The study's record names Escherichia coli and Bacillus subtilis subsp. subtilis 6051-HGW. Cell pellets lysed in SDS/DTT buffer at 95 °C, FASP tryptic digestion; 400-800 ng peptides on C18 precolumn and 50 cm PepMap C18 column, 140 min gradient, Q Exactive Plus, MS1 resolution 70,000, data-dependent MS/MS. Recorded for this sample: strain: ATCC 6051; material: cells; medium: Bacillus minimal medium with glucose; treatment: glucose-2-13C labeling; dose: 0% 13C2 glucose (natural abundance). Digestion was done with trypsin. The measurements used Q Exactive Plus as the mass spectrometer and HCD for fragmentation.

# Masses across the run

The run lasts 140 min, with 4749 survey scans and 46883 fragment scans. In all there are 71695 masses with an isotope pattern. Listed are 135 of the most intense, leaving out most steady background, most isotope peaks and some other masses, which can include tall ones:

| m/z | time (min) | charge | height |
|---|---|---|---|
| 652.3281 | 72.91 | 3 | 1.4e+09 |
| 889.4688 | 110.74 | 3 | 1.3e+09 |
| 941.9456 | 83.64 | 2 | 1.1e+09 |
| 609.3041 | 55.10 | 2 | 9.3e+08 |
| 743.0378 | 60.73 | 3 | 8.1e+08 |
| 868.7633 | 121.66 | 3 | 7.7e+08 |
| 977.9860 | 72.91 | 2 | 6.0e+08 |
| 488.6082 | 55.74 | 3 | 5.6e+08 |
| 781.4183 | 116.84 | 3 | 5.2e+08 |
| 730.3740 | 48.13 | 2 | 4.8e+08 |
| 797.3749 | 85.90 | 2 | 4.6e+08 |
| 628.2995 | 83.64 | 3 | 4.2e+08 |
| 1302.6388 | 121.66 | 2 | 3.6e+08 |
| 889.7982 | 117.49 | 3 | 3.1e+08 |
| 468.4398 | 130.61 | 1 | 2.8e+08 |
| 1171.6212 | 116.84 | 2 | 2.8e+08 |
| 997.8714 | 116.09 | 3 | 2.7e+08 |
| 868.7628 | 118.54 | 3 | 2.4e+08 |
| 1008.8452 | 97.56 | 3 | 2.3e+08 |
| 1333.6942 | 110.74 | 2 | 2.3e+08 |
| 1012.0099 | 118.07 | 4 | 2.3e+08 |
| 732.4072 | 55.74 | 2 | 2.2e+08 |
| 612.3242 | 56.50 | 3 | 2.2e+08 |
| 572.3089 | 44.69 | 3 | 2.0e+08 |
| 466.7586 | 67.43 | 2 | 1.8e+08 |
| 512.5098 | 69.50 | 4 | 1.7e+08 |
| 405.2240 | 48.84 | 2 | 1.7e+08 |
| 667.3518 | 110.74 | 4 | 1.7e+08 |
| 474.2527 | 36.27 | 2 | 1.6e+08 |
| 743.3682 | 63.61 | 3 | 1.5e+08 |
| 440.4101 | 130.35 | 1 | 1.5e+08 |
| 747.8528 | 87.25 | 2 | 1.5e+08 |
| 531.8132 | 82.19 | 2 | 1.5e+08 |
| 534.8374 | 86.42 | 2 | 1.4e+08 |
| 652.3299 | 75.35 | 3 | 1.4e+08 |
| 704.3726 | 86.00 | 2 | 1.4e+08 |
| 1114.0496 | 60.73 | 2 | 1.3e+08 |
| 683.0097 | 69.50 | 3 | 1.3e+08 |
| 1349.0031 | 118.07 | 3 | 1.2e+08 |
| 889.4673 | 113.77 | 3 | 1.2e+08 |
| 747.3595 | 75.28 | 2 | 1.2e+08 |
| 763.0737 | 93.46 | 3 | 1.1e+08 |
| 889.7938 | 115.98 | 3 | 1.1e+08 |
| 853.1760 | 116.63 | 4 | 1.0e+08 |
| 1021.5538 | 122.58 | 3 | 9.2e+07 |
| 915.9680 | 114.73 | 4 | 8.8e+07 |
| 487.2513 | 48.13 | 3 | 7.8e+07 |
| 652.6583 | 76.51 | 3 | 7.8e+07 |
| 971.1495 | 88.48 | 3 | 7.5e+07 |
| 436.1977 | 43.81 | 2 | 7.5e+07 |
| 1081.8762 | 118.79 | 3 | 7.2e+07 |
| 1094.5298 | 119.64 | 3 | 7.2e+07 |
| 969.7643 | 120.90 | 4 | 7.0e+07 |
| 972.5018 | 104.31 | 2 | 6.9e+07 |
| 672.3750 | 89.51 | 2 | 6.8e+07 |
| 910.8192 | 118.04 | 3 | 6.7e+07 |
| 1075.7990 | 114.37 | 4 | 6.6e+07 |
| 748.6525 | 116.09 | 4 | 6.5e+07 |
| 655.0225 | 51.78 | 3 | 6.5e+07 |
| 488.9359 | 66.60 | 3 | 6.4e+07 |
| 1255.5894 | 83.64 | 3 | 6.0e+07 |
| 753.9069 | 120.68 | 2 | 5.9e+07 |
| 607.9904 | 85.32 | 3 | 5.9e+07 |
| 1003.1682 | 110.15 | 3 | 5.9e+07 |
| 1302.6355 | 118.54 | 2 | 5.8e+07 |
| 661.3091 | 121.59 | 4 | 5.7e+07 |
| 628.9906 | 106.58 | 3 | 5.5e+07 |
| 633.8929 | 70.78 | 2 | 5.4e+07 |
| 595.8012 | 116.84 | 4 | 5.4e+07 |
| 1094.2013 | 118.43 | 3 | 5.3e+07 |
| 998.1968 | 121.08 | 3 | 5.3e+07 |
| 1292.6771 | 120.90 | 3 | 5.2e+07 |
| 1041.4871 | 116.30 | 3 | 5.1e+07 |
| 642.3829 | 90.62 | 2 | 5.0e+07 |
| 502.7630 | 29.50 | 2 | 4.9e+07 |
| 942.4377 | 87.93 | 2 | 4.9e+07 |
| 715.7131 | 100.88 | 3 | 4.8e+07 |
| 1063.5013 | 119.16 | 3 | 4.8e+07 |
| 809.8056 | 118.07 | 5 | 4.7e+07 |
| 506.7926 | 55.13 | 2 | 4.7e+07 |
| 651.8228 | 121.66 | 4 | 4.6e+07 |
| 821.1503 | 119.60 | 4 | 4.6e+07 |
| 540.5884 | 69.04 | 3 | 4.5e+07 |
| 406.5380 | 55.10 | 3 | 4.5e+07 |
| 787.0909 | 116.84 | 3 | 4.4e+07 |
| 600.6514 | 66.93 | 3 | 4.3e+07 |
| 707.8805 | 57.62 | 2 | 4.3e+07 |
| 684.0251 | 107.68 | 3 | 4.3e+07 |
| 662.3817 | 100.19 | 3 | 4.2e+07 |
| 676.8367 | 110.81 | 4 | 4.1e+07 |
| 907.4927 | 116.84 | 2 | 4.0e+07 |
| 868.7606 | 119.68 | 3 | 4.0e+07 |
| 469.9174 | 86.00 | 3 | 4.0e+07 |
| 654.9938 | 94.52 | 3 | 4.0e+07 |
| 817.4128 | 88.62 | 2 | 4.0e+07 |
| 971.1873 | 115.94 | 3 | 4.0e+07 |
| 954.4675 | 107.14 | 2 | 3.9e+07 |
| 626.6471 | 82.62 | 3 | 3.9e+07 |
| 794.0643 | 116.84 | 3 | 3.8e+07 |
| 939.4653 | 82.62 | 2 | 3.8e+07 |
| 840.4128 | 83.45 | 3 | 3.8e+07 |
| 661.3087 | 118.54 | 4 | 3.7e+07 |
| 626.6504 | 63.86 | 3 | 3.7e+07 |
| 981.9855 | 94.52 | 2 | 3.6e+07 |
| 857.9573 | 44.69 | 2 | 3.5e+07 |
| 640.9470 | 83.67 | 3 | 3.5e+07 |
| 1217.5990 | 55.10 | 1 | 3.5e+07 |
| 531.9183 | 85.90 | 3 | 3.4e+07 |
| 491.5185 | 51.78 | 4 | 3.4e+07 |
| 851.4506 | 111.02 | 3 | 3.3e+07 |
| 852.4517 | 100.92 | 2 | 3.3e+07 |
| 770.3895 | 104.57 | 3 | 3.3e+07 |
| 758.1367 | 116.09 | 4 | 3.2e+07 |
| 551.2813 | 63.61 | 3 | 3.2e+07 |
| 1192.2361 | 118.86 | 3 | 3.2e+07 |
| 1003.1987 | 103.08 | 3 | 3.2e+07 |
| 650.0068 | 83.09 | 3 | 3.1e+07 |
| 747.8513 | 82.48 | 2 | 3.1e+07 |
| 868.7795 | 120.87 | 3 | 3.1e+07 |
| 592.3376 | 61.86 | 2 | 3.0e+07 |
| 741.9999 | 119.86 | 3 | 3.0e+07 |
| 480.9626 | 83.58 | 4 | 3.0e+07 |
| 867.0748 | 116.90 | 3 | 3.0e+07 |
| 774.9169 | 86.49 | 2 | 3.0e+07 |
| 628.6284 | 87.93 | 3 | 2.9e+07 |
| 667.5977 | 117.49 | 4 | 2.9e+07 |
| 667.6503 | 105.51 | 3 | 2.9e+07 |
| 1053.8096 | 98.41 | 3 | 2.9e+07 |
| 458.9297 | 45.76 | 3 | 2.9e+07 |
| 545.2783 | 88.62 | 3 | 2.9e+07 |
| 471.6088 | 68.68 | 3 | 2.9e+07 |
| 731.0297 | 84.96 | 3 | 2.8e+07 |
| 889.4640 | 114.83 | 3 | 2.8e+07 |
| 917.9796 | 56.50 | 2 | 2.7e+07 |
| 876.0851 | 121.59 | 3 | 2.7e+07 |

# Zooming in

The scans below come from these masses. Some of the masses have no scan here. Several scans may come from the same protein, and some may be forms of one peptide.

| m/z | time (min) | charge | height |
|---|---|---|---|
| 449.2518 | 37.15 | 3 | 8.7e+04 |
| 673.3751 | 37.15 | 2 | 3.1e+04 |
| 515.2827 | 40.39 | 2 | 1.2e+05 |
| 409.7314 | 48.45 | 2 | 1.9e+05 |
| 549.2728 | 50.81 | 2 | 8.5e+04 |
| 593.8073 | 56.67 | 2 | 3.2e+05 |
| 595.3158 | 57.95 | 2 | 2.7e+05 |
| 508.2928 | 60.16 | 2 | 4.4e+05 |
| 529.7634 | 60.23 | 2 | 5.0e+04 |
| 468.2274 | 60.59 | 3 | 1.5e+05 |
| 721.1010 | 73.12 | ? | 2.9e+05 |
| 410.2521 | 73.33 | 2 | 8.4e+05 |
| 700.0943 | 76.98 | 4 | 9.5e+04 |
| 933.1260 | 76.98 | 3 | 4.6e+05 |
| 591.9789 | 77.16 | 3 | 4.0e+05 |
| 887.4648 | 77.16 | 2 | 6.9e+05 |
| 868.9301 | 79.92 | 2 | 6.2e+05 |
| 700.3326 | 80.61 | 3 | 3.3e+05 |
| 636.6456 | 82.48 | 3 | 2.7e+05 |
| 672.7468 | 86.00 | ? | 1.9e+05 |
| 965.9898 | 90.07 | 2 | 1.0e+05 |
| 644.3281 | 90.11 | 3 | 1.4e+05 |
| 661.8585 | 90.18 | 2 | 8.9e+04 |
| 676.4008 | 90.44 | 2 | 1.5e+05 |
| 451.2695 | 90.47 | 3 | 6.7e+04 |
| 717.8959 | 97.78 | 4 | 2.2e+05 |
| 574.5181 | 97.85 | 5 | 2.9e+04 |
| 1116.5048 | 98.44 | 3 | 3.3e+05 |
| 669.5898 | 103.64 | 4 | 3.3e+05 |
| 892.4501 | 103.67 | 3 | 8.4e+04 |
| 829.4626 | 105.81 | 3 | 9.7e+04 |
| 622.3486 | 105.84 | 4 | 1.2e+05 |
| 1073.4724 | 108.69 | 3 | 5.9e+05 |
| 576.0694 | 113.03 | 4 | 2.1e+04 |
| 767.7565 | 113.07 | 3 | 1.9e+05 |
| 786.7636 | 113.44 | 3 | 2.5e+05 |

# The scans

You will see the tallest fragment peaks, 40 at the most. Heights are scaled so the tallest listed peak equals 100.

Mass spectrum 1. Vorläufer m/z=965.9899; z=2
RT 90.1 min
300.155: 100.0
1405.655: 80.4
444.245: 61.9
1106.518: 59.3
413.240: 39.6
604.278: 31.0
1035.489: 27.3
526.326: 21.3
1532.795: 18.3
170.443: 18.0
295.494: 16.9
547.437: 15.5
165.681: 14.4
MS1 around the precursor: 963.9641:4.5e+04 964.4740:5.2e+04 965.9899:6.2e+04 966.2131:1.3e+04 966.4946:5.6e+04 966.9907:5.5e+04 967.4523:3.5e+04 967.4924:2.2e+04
Sequences that fit: {"LDALINNAAGNFIC[Carbamidomethyl]PAEK": "probable"}
Source protein: Probable 2,4-dienoyl-CoA reductase [(2E)-enoyl-CoA-producing] (fadH, O34717)
Peak labels: 444.25 [y4], 604.28 [y5], 1035.49 [y9], 1106.52 [y10], 1405.66 [y13], 300.16 [b3], 413.24 [b4], 526.33 [b5]

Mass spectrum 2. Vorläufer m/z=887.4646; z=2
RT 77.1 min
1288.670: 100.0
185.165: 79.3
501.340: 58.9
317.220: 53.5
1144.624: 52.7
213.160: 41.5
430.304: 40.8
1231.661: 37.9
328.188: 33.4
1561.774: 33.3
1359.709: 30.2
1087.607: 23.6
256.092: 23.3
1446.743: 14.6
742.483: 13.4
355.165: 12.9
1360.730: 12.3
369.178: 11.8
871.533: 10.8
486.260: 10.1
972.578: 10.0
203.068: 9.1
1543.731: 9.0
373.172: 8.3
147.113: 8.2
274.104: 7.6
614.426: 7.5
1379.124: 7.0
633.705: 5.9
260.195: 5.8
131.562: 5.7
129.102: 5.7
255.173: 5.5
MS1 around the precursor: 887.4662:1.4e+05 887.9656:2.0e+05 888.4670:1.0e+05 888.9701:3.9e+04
Sequences that fit: {"VLDSAGSGDTEQIALGIK": "confident"}
Source protein: Cell wall-associated protease (wprA, P54423)
Peak labels: 147.11 [y1], 260.20 [y2], 317.22 [y3], 430.30 [y4], 501.34 [y5], 614.43 [y6], 742.48 [y7], 871.53 [y8], 972.58 [y9], 1087.61 [y10], 1144.62 [y11], 1231.66 [y12], 1288.67 [y13], 1359.71 [y14], 1446.74 [y15], 1561.77 [y16], 213.16 [b2], 328.19 [b3], 486.26 [b5], 129.10 [y1-18], 185.17 [a2], 203.07 [internal-DS], 256.09 [internal-DSA-18], 274.10 [internal-DSA]

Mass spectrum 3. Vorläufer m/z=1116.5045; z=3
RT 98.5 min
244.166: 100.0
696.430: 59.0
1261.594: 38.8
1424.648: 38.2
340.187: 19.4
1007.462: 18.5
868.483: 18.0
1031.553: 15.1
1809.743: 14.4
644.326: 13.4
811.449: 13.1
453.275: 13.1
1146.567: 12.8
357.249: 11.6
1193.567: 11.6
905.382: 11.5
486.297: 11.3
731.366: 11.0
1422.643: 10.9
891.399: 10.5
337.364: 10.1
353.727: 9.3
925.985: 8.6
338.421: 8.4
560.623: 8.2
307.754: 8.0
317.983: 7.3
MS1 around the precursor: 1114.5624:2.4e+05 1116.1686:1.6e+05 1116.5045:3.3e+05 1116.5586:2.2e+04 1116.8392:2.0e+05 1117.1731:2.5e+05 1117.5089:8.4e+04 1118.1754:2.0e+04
Sequences that fit: {"KTADDISFESVDGGEEELYDDYGDPIEIPK via the M+1 peak": "confident"}
Source protein: Cell wall-associated protease (wprA, P54423)
Peak labels: 244.17 [y2], 357.25 [y3], 486.30 [y4], 696.43 [y6], 811.45 [y7], 868.48 [y8], 1031.55 [y9], 1146.57 [y10], 1261.59 [y11], 1424.65 [y12], 644.33 [b6], 731.37 [b7], 1007.46 [b9], 1193.57 [b11], 1422.64 [b14], 1809.74 [b17], 905.38 [b17(2+)], 340.19 [internal-PIE]

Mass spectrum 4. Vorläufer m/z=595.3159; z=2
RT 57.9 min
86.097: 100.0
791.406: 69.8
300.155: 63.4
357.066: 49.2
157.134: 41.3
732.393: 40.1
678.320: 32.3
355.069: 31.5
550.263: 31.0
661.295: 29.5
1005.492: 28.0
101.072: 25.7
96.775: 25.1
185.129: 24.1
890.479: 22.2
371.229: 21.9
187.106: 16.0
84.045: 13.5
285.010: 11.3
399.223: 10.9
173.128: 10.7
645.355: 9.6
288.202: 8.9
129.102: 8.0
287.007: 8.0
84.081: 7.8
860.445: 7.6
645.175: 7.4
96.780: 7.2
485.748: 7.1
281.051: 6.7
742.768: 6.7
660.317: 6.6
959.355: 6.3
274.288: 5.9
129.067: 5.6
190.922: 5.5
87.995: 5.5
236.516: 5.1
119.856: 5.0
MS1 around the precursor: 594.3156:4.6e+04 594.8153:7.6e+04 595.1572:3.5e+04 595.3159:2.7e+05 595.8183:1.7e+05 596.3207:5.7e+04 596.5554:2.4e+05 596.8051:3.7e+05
Sequences that fit: {"LADVIQSGGMAK": "probable"}
Source protein: Probable ribosome maturation protein RlbA (rlbA, P05650)
Peak labels: 550.26 [y6], 678.32 [y7], 791.41 [y8], 890.48 [y9], 1005.49 [y10], 185.13 [b2], 300.16 [b3], 399.22 [b4], 129.10 [y1-18], 660.32 [y7-18], 661.30 [y7-17], 157.13 [a2], 371.23 [a4], 84.05 [immonium Q-17], 84.08 [immonium K-17], 86.10 [immonium L/I], 101.07 [immonium Q]

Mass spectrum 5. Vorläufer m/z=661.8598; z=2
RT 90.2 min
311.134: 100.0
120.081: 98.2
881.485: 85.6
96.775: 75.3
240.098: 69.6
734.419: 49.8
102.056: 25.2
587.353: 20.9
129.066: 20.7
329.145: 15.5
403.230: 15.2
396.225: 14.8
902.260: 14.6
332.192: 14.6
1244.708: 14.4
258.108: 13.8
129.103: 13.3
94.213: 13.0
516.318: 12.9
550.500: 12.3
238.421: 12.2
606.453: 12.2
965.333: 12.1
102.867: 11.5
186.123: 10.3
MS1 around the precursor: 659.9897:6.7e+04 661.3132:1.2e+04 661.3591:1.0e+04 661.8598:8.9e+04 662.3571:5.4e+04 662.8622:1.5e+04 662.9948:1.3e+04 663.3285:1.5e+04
Sequences that fit: {"EQAIFFAIANAK": "confident"}
Source protein: UDP-N-acetylmuramoyl-L-alanyl-D-glutamate--2,6-diaminopimelate ligase (murE, Q03523)
Peak labels: 332.19 [y3], 403.23 [y4], 516.32 [y5], 587.35 [y6], 734.42 [y7], 881.49 [y8], 258.11 [b2], 329.15 [b3], 129.10 [y1-18], 240.10 [b2-18], 311.13 [b3-18], 102.06 [a1], 120.08 [immonium F]

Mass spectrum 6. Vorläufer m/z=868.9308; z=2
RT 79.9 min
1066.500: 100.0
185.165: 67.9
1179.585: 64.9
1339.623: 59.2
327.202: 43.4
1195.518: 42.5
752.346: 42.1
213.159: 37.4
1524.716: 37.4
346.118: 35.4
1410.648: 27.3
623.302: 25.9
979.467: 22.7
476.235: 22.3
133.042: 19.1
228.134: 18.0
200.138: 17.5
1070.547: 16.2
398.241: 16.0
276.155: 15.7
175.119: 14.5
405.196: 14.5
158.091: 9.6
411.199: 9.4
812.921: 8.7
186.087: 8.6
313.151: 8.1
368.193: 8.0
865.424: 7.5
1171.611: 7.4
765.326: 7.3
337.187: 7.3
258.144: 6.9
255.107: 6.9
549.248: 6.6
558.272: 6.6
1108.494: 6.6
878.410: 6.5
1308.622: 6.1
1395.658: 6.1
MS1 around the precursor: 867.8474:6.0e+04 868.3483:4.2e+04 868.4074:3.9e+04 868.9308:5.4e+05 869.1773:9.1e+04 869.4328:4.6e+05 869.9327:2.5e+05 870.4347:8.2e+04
Sequences that fit: {"LVNAC[Carbamidomethyl]LSNIEFAEEK": "confident"}
Source protein: Uncharacterized phosphatase PhoE (phoE, O07617)
Peak labels: 276.16 [y2], 405.20 [y3], 476.24 [y4], 623.30 [y5], 752.35 [y6], 865.42 [y7], 979.47 [y8], 1066.50 [y9], 1179.59 [y10], 1339.62 [y11], 1410.65 [y12], 1524.72 [y13], 213.16 [b2], 327.20 [b3], 398.24 [b4], 558.27 [b5], 258.14 [y2-18], 185.17 [a2], 158.09 [internal-NA-28], 186.09 [internal-NA], 200.14 [internal-NI-28], 228.13 [internal-NI], 346.12 [internal-NAC[Carbamidomethyl]], 133.04 [immonium C(cam)]

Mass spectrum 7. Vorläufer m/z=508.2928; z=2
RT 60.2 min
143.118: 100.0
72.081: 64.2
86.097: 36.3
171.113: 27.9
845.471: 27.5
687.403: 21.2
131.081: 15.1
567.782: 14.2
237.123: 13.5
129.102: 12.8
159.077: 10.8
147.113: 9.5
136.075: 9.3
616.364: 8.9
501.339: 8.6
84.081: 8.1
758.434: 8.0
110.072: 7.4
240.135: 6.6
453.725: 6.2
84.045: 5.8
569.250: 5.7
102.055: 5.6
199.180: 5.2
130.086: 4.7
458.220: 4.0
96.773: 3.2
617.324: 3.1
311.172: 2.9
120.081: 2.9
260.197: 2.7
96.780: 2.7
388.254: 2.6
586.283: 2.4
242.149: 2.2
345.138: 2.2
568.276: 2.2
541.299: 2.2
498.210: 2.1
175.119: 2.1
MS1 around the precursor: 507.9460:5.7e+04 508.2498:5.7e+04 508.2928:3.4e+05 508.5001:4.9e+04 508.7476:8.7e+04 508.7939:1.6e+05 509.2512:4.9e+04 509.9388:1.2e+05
Sequences that fit: {"AVSAADLQLK": "possible", "AVSAADIQLK": "possible"}
I/L variants: identical fragment masses.
Source protein: Cell wall-associated protease (wprA, P54423)
Peak labels under the best match: 147.11 [y1], 260.20 [y2], 388.25 [y3], 501.34 [y4], 616.36 [y5], 687.40 [y6], 758.43 [y7], 845.47 [y8], 171.11 [b2], 129.10 [y1-18], 130.09 [y1-17], 240.14 [b3-18], 311.17 [b4-18], 143.12 [a2], 131.08 [internal-SA-28], 159.08 [internal-SA], 242.15 [internal-LQ], 345.14 [internal-SAAD], 72.08 [immonium V], 84.05 [immonium Q-17], 84.08 [immonium K-17], 86.10 [immonium L/I]

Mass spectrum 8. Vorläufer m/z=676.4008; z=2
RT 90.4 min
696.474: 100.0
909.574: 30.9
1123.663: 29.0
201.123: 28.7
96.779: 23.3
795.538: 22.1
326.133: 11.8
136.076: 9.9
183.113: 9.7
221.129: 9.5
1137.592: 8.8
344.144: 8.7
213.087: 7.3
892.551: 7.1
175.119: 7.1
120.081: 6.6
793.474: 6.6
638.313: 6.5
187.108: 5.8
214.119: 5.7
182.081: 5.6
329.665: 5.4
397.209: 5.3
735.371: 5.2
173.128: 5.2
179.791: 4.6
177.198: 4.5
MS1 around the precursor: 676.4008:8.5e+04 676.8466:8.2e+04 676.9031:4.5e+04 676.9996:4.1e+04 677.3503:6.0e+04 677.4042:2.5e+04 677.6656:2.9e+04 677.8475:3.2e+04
Sequences that fit: {"EVDVNVPVIIVR": "confident"}
Source protein: UDP-N-acetylmuramoyl-L-alanyl-D-glutamate--2,6-diaminopimelate ligase (murE, Q03523)
Peak labels: 175.12 [y1], 696.47 [y6], 795.54 [y7], 909.57 [y8], 1123.66 [y10], 344.14 [b3], 892.55 [y8-17], 326.13 [b3-18], 638.31 [b6-18], 735.37 [b7-18], 201.12 [a2], 214.12 [internal-VN]

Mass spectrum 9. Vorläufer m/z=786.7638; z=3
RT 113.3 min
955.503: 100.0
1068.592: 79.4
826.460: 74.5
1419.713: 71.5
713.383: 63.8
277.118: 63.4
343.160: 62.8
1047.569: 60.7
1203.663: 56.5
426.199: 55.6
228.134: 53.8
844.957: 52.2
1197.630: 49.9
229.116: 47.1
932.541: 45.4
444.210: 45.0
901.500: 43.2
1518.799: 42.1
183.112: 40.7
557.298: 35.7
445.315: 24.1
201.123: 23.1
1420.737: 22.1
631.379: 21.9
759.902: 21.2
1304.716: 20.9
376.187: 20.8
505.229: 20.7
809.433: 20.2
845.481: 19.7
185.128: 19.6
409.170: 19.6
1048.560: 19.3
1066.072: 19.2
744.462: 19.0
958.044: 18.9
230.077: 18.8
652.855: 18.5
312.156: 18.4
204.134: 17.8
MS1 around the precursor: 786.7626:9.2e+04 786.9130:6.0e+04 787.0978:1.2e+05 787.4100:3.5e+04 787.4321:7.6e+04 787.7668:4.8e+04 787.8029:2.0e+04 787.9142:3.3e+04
Sequences that fit: {"LNDTLIAVVDTGVDSTLADLKGK": "confident"}
Source protein: Cell wall-associated protease (wprA, P54423)
Peak labels: 204.13 [y2], 445.32 [y4], 631.38 [y6], 744.46 [y7], 932.54 [y9], 1047.57 [y10], 1203.66 [y12], 1304.72 [y13], 652.86 [y13(2+)], 1419.71 [y14], 1518.80 [y15], 759.90 [y15(2+)], 809.43 [y16(2+)], 844.96 [y17(2+)], 901.50 [y18(2+)], 958.04 [y19(2+)], 1066.07 [y21(2+)], 228.13 [b2], 343.16 [b3], 444.21 [b4], 557.30 [b5], 426.20 [b4-18], 185.13 [internal-IA], 201.12 [internal-DL-28], 229.12 [internal-DL], 230.08 [internal-ND]

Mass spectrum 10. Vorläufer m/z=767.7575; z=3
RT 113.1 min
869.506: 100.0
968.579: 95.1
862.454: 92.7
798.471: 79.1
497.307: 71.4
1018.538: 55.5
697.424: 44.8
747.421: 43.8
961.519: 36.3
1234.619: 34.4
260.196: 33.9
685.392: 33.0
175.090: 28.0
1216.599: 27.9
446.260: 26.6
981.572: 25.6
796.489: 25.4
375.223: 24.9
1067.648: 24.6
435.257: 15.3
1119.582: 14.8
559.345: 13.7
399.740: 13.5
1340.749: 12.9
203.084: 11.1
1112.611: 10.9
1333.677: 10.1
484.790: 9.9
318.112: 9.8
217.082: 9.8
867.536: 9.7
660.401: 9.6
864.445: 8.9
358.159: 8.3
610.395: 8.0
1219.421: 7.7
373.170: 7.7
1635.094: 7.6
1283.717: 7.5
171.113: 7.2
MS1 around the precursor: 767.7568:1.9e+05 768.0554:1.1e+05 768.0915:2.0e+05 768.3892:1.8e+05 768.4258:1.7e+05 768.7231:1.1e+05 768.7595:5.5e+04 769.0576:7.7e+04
Sequences that fit: {"KLNDTLIAVVDTGVDSTLADLK": "confident"}
Source protein: Cell wall-associated protease (wprA, P54423)
Peak labels: 260.20 [y2], 375.22 [y3], 446.26 [y4], 559.35 [y5], 660.40 [y6], 747.42 [y7], 862.45 [y8], 961.52 [y9], 1018.54 [y10], 1119.58 [y11], 1234.62 [y12], 1333.68 [y13], 685.39 [b6], 798.47 [b7], 399.74 [b7(2+)], 869.51 [b8], 435.26 [b8(2+)], 968.58 [b9], 484.79 [b9(2+)], 1067.65 [b10], 1283.72 [b12], 1340.75 [b13], 1216.60 [y12-18], 171.11 [internal-AV], 217.08 [internal-DT], 373.17 [internal-VDTG]

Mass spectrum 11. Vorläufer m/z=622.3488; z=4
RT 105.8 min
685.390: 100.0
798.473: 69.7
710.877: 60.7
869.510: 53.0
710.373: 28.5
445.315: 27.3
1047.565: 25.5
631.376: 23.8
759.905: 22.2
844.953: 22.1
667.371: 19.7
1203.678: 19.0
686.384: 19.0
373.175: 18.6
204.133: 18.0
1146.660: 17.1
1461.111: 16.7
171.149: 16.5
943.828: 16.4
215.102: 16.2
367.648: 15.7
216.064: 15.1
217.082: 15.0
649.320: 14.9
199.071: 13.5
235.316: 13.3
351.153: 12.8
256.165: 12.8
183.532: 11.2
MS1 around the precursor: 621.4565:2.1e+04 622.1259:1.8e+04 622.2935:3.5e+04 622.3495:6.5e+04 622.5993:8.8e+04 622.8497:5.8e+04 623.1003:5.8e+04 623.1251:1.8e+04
Against scan 9, the neutral mass is about 128.10 Da heavier. The peaks in common include that scan's y2, y4, y6, y10, y12, y15(2+) and y17(2+). Moved by the same mass: that scan's b5 to 685.39 (b6 here).
Sequences that fit: {"KLNDTLIAVVDTGVDSTLADLKGK": "probable"}
Source protein: Cell wall-associated protease (wprA, P54423)
Peak labels: 204.13 [y2], 445.32 [y4], 631.38 [y6], 1047.57 [y10], 1203.68 [y12], 710.37 [y14(2+)], 759.91 [y15(2+)], 844.95 [y17(2+)], 685.39 [b6], 798.47 [b7], 869.51 [b8], 667.37 [b6-18], 199.07 [internal-DT-18], 215.10 [internal-VD], 217.08 [internal-DT], 373.18 [internal-VDTG]

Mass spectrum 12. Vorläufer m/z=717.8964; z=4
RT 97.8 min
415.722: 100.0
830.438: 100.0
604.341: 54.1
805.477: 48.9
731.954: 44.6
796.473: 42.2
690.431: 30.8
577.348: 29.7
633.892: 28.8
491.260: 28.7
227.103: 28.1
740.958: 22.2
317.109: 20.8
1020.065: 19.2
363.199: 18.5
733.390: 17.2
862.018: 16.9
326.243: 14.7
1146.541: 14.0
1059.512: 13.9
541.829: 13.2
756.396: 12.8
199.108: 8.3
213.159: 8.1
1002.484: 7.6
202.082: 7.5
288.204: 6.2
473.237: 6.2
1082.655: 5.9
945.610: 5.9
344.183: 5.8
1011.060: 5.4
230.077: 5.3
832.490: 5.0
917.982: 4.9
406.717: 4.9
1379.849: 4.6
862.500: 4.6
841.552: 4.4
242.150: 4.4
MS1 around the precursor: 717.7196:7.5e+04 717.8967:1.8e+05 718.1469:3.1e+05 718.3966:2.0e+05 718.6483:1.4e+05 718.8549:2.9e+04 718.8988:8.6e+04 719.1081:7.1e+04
Sequences that fit: {"VLIVAHGAAIHALLTEISGGDPELQSTR": "confident"}
Source protein: Uncharacterized phosphatase PhoE (phoE, O07617)
Peak labels: 363.20 [y3], 491.26 [y4], 604.34 [y5], 733.39 [y6], 830.44 [y7], 415.72 [y7(2+)], 473.24 [y8(2+)], 1002.48 [y9], 1059.51 [y10], 1146.54 [y11], 213.16 [b2], 326.24 [b3], 690.43 [b7], 832.49 [b9], 1082.66 [b11], 541.83 [b11(2+)], 577.35 [b12(2+)], 633.89 [b13(2+)], 1379.85 [b14], 740.96 [b15(2+)], 805.48 [b16(2+)], 862.02 [b17(2+)], 1020.07 [b21(2+)], 406.72 [y7-18(2+)], 731.95 [b15-18(2+)], 796.47 [b16-18(2+)], 1011.06 [b21-18(2+)], 199.11 [internal-PE-28], 202.08 [internal-SGG], 227.10 [internal-PE], 230.08 [internal-GGD], 242.15 [internal-LQ], 317.11 [internal-SGGD], 344.18 [internal-LTE]

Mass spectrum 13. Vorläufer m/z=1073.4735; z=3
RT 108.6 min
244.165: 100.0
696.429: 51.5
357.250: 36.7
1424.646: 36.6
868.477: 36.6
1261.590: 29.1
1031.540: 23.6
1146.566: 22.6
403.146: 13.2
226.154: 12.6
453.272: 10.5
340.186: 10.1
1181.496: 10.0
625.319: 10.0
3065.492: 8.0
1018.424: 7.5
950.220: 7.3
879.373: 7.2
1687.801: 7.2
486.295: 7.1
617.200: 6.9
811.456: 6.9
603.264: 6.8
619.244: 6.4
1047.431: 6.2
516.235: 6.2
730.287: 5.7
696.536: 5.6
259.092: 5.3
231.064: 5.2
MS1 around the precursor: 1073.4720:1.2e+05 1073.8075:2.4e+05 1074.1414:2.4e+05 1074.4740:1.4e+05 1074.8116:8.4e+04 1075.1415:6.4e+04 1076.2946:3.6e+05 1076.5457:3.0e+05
Sequences that fit: {"TADDISFESVDGGEEELYDDYGDPIEIPK": "confident"}
Source protein: Cell wall-associated protease (wprA, P54423)
Peak labels: 244.17 [y2], 357.25 [y3], 486.30 [y4], 696.43 [y6], 811.46 [y7], 868.48 [y8], 1031.54 [y9], 1146.57 [y10], 1261.59 [y11], 1424.65 [y12], 403.15 [b4], 516.24 [b5], 603.26 [b6], 879.37 [b8], 226.15 [y2-18], 259.09 [internal-EE], 340.19 [internal-PIE], 453.27 [internal-PIEI]

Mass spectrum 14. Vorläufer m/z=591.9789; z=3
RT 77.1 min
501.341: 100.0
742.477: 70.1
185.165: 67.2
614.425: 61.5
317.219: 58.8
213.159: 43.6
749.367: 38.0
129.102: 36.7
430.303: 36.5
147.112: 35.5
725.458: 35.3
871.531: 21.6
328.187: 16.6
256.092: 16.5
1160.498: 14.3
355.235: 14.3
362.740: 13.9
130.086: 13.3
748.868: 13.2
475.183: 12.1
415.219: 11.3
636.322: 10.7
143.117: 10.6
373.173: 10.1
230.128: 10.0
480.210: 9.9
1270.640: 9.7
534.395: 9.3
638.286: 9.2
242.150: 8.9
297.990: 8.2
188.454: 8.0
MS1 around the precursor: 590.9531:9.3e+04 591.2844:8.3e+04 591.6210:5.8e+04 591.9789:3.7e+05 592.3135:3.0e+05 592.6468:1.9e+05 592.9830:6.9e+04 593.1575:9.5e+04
Same neutral mass as scan 2, in a different charge state and at about the same time. The peaks in common include that scan's b3, y1, y3, y4, y5, y6, y7 and y8.
Sequences that fit: {"VLDSAGSGDTEQIALGIK": "confident"}
Source protein: Cell wall-associated protease (wprA, P54423)
Peak labels: 147.11 [y1], 317.22 [y3], 430.30 [y4], 501.34 [y5], 614.43 [y6], 742.48 [y7], 871.53 [y8], 213.16 [b2], 328.19 [b3], 415.22 [b4], 1160.50 [b12], 129.10 [y1-18], 130.09 [y1-17], 725.46 [y7-17], 636.32 [y13-17(2+)], 185.17 [a2], 242.15 [internal-QI], 355.24 [internal-IALG]

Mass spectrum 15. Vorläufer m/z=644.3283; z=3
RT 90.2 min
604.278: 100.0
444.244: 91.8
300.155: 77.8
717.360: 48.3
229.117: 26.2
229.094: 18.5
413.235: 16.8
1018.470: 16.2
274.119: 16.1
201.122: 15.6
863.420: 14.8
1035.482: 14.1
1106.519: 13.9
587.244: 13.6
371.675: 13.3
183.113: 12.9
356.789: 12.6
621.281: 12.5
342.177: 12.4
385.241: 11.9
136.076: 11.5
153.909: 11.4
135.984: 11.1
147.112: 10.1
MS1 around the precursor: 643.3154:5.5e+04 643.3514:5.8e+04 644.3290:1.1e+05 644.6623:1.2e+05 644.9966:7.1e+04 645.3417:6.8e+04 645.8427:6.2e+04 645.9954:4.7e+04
Same neutral mass as scan 1, in a different charge state and at about the same time. Recurring here: that scan's b3, b4, y4, y5, y9 and y10.
Sequences that fit: {"LDALINNAAGNFIC[Carbamidomethyl]PAEK": "confident"}
Source protein: Probable 2,4-dienoyl-CoA reductase [(2E)-enoyl-CoA-producing] (fadH, O34717)
Peak labels: 147.11 [y1], 444.24 [y4], 604.28 [y5], 717.36 [y6], 1035.48 [y9], 1106.52 [y10], 229.12 [b2], 300.16 [b3], 413.24 [b4], 587.24 [y5-17], 1018.47 [y9-17], 201.12 [a2], 385.24 [a4], 229.09 [internal-NN], 274.12 [internal-IC[Carbamidomethyl]], 342.18 [internal-INN]

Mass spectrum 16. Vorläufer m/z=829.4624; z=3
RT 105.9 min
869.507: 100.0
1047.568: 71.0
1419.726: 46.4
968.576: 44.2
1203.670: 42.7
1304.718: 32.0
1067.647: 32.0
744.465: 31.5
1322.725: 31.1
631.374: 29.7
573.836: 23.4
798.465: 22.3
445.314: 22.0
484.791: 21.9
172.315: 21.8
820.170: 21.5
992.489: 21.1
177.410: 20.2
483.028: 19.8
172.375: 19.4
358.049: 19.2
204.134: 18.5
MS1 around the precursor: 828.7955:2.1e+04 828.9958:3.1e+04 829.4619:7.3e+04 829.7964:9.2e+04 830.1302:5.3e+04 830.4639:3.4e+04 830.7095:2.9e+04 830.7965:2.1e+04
The same neutral mass as scan 11, at another charge and at about the same time. Recurring here: that scan's b7, b8, y2, y4, y6, y10 and y12.
Sequences that fit: {"KLNDTLIAVVDTGVDSTLADLKGK": "probable"}
Source protein: Cell wall-associated protease (wprA, P54423)
Peak labels: 204.13 [y2], 445.31 [y4], 631.37 [y6], 744.47 [y7], 1047.57 [y10], 1203.67 [y12], 1304.72 [y13], 1419.73 [y14], 798.47 [b7], 869.51 [b8], 968.58 [b9], 484.79 [b9(2+)], 1067.65 [b10], 1322.73 [b13-18]

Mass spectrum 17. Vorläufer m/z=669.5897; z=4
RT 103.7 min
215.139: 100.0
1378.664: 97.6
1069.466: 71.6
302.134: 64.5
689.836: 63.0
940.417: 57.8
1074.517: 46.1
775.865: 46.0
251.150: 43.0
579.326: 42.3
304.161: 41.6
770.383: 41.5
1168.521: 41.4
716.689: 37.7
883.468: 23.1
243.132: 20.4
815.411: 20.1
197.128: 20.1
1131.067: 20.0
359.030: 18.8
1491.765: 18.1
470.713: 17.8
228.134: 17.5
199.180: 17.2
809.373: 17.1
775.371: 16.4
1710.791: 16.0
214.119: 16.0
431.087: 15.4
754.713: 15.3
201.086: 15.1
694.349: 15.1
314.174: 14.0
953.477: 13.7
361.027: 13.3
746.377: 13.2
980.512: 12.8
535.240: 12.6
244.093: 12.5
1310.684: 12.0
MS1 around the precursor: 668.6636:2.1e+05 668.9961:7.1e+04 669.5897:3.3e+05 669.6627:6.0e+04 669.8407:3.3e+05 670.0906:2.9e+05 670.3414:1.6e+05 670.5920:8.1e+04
Sequences that fit: {"TAEIINEYLHLPIVEMDDFKER": "confident"}
Source protein: Uncharacterized phosphatase PhoE (phoE, O07617)
Peak labels: 304.16 [y2], 579.33 [y4], 694.35 [y5], 809.37 [y6], 940.42 [y7], 470.71 [y7(2+)], 1069.47 [y8], 535.24 [y8(2+)], 1168.52 [y9], 1378.66 [y11], 689.84 [y11(2+)], 1491.77 [y12], 746.38 [y12(2+)], 1074.52 [y17(2+)], 716.69 [y17(3+)], 1131.07 [y18(2+)], 302.13 [b3], 201.09 [internal-AE], 215.14 [internal-EI-28], 228.13 [internal-IN], 243.13 [internal-EI], 244.09 [internal-NE], 251.15 [internal-LH]

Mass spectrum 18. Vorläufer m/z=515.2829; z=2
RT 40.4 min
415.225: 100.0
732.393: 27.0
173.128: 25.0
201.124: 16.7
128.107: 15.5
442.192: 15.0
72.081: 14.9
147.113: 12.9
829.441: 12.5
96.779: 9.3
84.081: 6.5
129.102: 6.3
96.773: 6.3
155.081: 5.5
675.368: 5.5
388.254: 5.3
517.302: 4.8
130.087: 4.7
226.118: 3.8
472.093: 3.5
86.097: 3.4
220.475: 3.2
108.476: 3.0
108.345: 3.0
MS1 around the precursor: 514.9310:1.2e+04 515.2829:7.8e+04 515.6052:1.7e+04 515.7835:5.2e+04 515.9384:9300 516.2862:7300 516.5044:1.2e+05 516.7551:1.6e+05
Sequences that fit: {"VTPGATDIQK": "confident"}
Source protein: Cell wall-associated protease (wprA, P54423)
Peak labels: 147.11 [y1], 388.25 [y3], 675.37 [y6], 732.39 [y7], 829.44 [y8], 415.23 [y8(2+)], 201.12 [b2], 129.10 [y1-18], 130.09 [y1-17], 173.13 [a2], 155.08 [internal-PG], 226.12 [internal-PGA], 442.19 [internal-PGATD], 72.08 [immonium V], 84.08 [immonium K-17], 86.10 [immonium L/I]

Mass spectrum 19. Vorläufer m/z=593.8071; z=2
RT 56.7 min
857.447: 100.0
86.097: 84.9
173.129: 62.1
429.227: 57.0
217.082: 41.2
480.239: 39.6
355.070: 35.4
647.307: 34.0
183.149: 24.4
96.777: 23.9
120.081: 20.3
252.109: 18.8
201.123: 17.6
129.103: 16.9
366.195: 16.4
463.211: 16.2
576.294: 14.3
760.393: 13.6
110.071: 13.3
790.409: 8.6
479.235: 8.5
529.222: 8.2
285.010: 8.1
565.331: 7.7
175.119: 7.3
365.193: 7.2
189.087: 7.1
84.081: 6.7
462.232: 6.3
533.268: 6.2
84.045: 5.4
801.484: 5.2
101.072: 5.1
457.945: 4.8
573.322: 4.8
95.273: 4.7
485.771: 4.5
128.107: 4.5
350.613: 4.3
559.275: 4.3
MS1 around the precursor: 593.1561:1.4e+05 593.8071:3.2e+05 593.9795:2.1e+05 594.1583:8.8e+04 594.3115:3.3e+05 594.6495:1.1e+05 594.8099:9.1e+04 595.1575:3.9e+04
Sequences that fit: {"TDIPLNATGER": "confident"}
Source protein: Uncharacterized phosphatase PhoE (phoE, O07617)
Peak labels: 175.12 [y1], 462.23 [y4], 533.27 [y5], 647.31 [y6], 760.39 [y7], 857.45 [y8], 429.23 [y8(2+)], 485.77 [y9(2+)], 217.08 [b2], 189.09 [a2], 84.05 [immonium E-18], 86.10 [immonium L/I]

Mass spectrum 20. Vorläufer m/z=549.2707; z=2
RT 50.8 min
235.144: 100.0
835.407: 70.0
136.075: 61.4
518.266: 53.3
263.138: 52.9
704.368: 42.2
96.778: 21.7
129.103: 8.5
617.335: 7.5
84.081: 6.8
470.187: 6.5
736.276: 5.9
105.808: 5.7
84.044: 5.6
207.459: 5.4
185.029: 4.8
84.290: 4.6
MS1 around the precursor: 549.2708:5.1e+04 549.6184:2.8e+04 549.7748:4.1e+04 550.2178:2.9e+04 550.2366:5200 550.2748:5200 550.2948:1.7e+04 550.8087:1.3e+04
Sequences that fit: {"YVMSVGATNR": "probable"}
Source protein: Cell wall-associated protease (wprA, P54423)
Peak labels: 518.27 [y5], 617.34 [y6], 704.37 [y7], 835.41 [y8], 263.14 [b2], 235.14 [a2], 136.08 [immonium Y]

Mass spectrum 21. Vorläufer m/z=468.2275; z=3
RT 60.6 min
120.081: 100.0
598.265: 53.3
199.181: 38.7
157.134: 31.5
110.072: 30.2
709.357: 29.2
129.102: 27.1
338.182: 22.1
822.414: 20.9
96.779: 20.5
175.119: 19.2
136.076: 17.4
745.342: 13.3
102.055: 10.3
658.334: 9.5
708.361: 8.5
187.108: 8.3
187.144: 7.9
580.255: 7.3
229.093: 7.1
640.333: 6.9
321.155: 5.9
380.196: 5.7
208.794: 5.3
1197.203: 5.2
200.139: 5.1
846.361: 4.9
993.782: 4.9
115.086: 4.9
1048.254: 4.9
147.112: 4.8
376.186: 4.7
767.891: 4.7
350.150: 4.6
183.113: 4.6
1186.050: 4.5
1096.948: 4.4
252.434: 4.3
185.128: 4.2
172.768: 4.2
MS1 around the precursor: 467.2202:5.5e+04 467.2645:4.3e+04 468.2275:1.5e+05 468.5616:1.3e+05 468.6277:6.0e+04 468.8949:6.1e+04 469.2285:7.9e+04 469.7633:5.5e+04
Sequences that fit: {"ALKDETFEMYR": "confident"}
Source protein: Cell wall-associated protease (wprA, P54423)
Peak labels: 175.12 [y1], 338.18 [y2], 598.27 [y4], 185.13 [b2], 658.33 [b6], 321.16 [y2-17], 580.26 [y4-18], 640.33 [b6-18], 157.13 [a2], 102.06 [immonium E], 120.08 [immonium F], 136.08 [immonium Y]

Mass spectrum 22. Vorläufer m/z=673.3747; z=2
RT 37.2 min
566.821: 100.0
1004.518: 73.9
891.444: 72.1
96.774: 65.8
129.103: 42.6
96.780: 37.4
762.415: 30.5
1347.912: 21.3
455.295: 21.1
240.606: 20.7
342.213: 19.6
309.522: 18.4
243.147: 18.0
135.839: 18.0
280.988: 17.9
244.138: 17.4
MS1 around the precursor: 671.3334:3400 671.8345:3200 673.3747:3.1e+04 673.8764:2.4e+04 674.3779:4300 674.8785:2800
Sequences that fit: {"VNKLESTQTAVR": "probable"}
Source protein: Cell wall-associated protease (wprA, P54423)
Peak labels: 762.42 [y7], 891.44 [y8], 1004.52 [y9], 566.82 [y10(2+)], 342.21 [b3], 455.30 [b4]

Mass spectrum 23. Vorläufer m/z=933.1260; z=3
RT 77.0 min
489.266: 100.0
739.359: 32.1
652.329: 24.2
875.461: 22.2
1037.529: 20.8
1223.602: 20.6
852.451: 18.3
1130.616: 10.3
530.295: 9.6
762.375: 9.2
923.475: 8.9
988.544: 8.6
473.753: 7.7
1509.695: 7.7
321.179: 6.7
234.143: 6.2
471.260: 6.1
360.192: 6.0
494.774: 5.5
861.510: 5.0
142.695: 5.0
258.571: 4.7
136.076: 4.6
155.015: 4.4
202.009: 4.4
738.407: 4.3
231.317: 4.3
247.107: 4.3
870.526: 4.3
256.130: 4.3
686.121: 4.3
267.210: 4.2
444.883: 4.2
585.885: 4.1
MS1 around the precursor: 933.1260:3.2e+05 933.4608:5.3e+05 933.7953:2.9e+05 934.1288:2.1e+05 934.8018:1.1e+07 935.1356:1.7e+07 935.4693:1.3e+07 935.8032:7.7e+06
Sequences that fit: {"YAADKNVLIAAASGNDGENALSYPASSK": "confident"}
Source protein: Cell wall-associated protease (wprA, P54423)
Peak labels: 234.14 [y2], 321.18 [y3], 489.27 [y5], 652.33 [y6], 739.36 [y7], 852.45 [y8], 923.48 [y9], 1037.53 [y10], 1223.60 [y12], 1509.70 [y15], 762.38 [b7], 875.46 [b8], 988.54 [b9], 494.77 [b9(2+)], 530.30 [b10(2+)], 1130.62 [b11], 471.26 [y5-18], 256.13 [internal-PAS], 136.08 [immonium Y]

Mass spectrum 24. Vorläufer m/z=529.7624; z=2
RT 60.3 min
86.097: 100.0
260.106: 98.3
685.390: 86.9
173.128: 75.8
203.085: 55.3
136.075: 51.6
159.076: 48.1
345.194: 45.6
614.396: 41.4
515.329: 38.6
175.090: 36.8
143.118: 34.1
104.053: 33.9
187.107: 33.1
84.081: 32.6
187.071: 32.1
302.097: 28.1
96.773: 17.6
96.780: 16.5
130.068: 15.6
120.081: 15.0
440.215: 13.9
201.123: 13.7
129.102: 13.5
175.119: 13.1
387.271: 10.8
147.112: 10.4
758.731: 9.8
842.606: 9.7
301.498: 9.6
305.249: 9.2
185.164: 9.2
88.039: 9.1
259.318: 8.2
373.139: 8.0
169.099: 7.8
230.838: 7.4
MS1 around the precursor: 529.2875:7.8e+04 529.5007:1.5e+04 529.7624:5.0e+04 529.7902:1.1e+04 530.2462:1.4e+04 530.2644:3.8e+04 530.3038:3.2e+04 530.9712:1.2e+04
Sequences that fit: unassigned

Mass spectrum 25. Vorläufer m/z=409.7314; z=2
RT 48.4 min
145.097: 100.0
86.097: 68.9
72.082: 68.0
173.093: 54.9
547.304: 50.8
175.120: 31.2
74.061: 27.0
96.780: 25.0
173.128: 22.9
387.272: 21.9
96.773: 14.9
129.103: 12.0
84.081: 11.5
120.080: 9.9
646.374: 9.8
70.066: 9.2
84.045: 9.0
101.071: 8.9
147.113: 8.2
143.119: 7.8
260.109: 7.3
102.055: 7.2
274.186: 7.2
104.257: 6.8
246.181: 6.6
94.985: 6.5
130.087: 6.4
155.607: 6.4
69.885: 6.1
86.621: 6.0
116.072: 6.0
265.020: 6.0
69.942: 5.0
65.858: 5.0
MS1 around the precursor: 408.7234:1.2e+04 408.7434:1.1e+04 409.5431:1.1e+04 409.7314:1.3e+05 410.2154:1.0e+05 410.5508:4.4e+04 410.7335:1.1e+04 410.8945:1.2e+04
Sequences that fit: {"TAVC[Carbamidomethyl]LVR": "confident"}
Source protein: Uncharacterized phosphatase PhoE (phoE, O07617)
Peak labels: 175.12 [y1], 274.19 [y2], 387.27 [y3], 547.30 [y4], 646.37 [y5], 173.09 [b2], 74.06 [a1], 145.10 [a2], 260.11 [internal-VC[Carbamidomethyl]], 72.08 [immonium V], 86.10 [immonium L/I]

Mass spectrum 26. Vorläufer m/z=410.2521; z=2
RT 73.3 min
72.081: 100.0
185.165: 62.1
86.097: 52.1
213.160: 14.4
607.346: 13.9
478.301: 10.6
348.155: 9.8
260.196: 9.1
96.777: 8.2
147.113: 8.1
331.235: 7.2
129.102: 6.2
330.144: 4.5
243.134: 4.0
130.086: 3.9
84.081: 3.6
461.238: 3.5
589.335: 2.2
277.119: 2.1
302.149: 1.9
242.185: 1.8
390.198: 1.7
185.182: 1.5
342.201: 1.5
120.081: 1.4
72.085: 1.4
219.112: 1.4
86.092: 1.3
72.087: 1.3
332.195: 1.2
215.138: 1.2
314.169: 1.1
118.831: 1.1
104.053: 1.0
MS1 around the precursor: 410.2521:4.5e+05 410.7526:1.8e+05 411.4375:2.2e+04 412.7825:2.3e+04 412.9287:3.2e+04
Sequences that fit: {"VLEFALK": "confident"}
Source protein: Cell wall-associated protease (wprA, P54423)
Peak labels: 147.11 [y1], 260.20 [y2], 331.24 [y3], 478.30 [y4], 607.35 [y5], 213.16 [b2], 342.20 [b3], 129.10 [y1-18], 130.09 [y1-17], 242.19 [y2-18], 589.34 [y5-18], 185.17 [a2], 215.14 [internal-LE-28], 219.11 [internal-FA], 243.13 [internal-LE], 277.12 [internal-EF], 330.14 [internal-EFA-18], 332.20 [internal-FAL], 348.16 [internal-EFA], 461.24 [internal-LEFA], 72.08 [immonium V], 84.08 [immonium K-17], 86.10 [immonium L/I], 120.08 [immonium F]

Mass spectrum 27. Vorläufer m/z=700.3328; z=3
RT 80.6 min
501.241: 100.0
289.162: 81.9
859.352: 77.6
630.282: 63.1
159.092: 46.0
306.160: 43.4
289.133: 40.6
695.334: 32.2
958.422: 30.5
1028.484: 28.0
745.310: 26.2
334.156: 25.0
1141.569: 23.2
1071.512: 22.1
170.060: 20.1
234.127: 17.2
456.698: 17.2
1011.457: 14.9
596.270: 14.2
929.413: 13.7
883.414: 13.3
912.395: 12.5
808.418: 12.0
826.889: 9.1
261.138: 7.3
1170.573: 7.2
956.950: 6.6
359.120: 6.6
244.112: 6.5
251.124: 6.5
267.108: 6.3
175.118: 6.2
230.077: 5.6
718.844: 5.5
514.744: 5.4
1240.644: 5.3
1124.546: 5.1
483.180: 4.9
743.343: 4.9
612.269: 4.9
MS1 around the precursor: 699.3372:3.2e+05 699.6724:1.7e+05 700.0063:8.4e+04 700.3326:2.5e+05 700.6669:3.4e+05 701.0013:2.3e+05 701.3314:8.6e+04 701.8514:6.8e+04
Sequences that fit: {"WFLSEHEVLVNDEPDNR": "confident"}
Source protein: Probable ribosome maturation protein RlbA (rlbA, P05650)
Peak labels: 175.12 [y1], 289.16 [y2], 501.24 [y4], 251.12 [y4(2+)], 630.28 [y5], 745.31 [y6], 859.35 [y7], 958.42 [y8], 1071.51 [y9], 1170.57 [y10], 718.84 [y12(2+)], 826.89 [y14(2+)], 883.41 [y15(2+)], 956.95 [y16(2+)], 334.16 [b2], 929.41 [b7], 1028.48 [b8], 514.74 [b8(2+)], 1141.57 [b9], 1240.64 [b10], 612.27 [y5-18], 306.16 [a2], 230.08 [internal-ND], 267.11 [internal-EH], 359.12 [internal-NDE], 483.18 [internal-SEHE], 159.09 [immonium W]

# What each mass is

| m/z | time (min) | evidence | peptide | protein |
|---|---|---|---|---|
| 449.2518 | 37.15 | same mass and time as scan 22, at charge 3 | VNKLESTQTAVR | wprA |
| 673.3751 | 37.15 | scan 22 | VNKLESTQTAVR | wprA |
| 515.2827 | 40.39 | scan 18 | VTPGATDIQK | wprA |
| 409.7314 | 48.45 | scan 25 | TAVC[Carbamidomethyl]LVR | phoE |
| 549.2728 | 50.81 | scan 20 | YVMSVGATNR | wprA |
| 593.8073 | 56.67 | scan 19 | TDIPLNATGER | phoE |
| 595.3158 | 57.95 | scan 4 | LADVIQSGGMAK | rlbA |
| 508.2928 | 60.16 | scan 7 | AVSAADLQLK (I or L uncertain) | wprA |
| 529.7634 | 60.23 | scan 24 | unlabelled | - |
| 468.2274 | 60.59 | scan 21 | ALKDETFEMYR | wprA |
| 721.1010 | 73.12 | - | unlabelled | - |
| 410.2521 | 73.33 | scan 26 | VLEFALK | wprA |
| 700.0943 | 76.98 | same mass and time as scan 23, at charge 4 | YAADKNVLIAAASGNDGENALSYPASSK | wprA |
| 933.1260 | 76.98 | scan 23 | YAADKNVLIAAASGNDGENALSYPASSK | wprA |
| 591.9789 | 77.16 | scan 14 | VLDSAGSGDTEQIALGIK | wprA |
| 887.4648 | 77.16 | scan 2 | VLDSAGSGDTEQIALGIK | wprA |
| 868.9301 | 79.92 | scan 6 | LVNAC[Carbamidomethyl]LSNIEFAEEK | phoE |
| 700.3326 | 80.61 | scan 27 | WFLSEHEVLVNDEPDNR | rlbA |
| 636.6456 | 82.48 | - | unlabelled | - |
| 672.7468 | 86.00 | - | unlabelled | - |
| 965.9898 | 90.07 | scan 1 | LDALINNAAGNFIC[Carbamidomethyl]PAEK | fadH |
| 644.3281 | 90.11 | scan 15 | LDALINNAAGNFIC[Carbamidomethyl]PAEK | fadH |
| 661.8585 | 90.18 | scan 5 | EQAIFFAIANAK | murE |
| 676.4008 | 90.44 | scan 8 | EVDVNVPVIIVR | murE |
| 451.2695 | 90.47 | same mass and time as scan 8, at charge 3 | EVDVNVPVIIVR | murE |
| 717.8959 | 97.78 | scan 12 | VLIVAHGAAIHALLTEISGGDPELQSTR | phoE |
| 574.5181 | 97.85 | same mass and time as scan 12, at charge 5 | VLIVAHGAAIHALLTEISGGDPELQSTR | phoE |
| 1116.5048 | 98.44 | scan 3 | KTADDISFESVDGGEEELYDDYGDPIEIPK via the M+1 peak | wprA |
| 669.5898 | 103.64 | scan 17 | TAEIINEYLHLPIVEMDDFKER | phoE |
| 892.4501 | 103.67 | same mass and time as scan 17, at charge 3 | TAEIINEYLHLPIVEMDDFKER | phoE |
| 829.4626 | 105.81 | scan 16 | KLNDTLIAVVDTGVDSTLADLKGK | wprA |
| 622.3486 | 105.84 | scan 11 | KLNDTLIAVVDTGVDSTLADLKGK | wprA |
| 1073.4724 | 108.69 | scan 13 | TADDISFESVDGGEEELYDDYGDPIEIPK | wprA |
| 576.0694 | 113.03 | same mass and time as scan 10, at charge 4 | KLNDTLIAVVDTGVDSTLADLK | wprA |
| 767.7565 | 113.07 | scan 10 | KLNDTLIAVVDTGVDSTLADLK | wprA |
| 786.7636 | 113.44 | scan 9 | LNDTLIAVVDTGVDSTLADLKGK | wprA |

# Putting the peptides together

- Scans 2, 3, 7, 9, 10, 11, 13, 14, 16, 18, 20, 21, 22, 23 and 26: 13 peptides of Cell wall-associated protease (wprA, P54423). These scans cover residues 62-71, 96-106, 452-475, 529-546, 567-611, 681-710 and 728-749 of its 894 residues.
- Scans 4 and 27: 2 peptides of Probable ribosome maturation protein RlbA (rlbA, P05650). These scans cover residues 20-48 of its 71 residues.
- Scans 5 and 8: 2 peptides of UDP-N-acetylmuramoyl-L-alanyl-D-glutamate--2,6-diaminopimelate ligase (murE, Q03523). These scans cover residues 70-81 and 438-449 of its 494 residues.
- Scans 6, 12, 17, 19 and 25: 5 peptides of Uncharacterized phosphatase PhoE (phoE, O07617). These scans cover residues 2-8, 24-34, 62-83 and 134-176 of its 193 residues.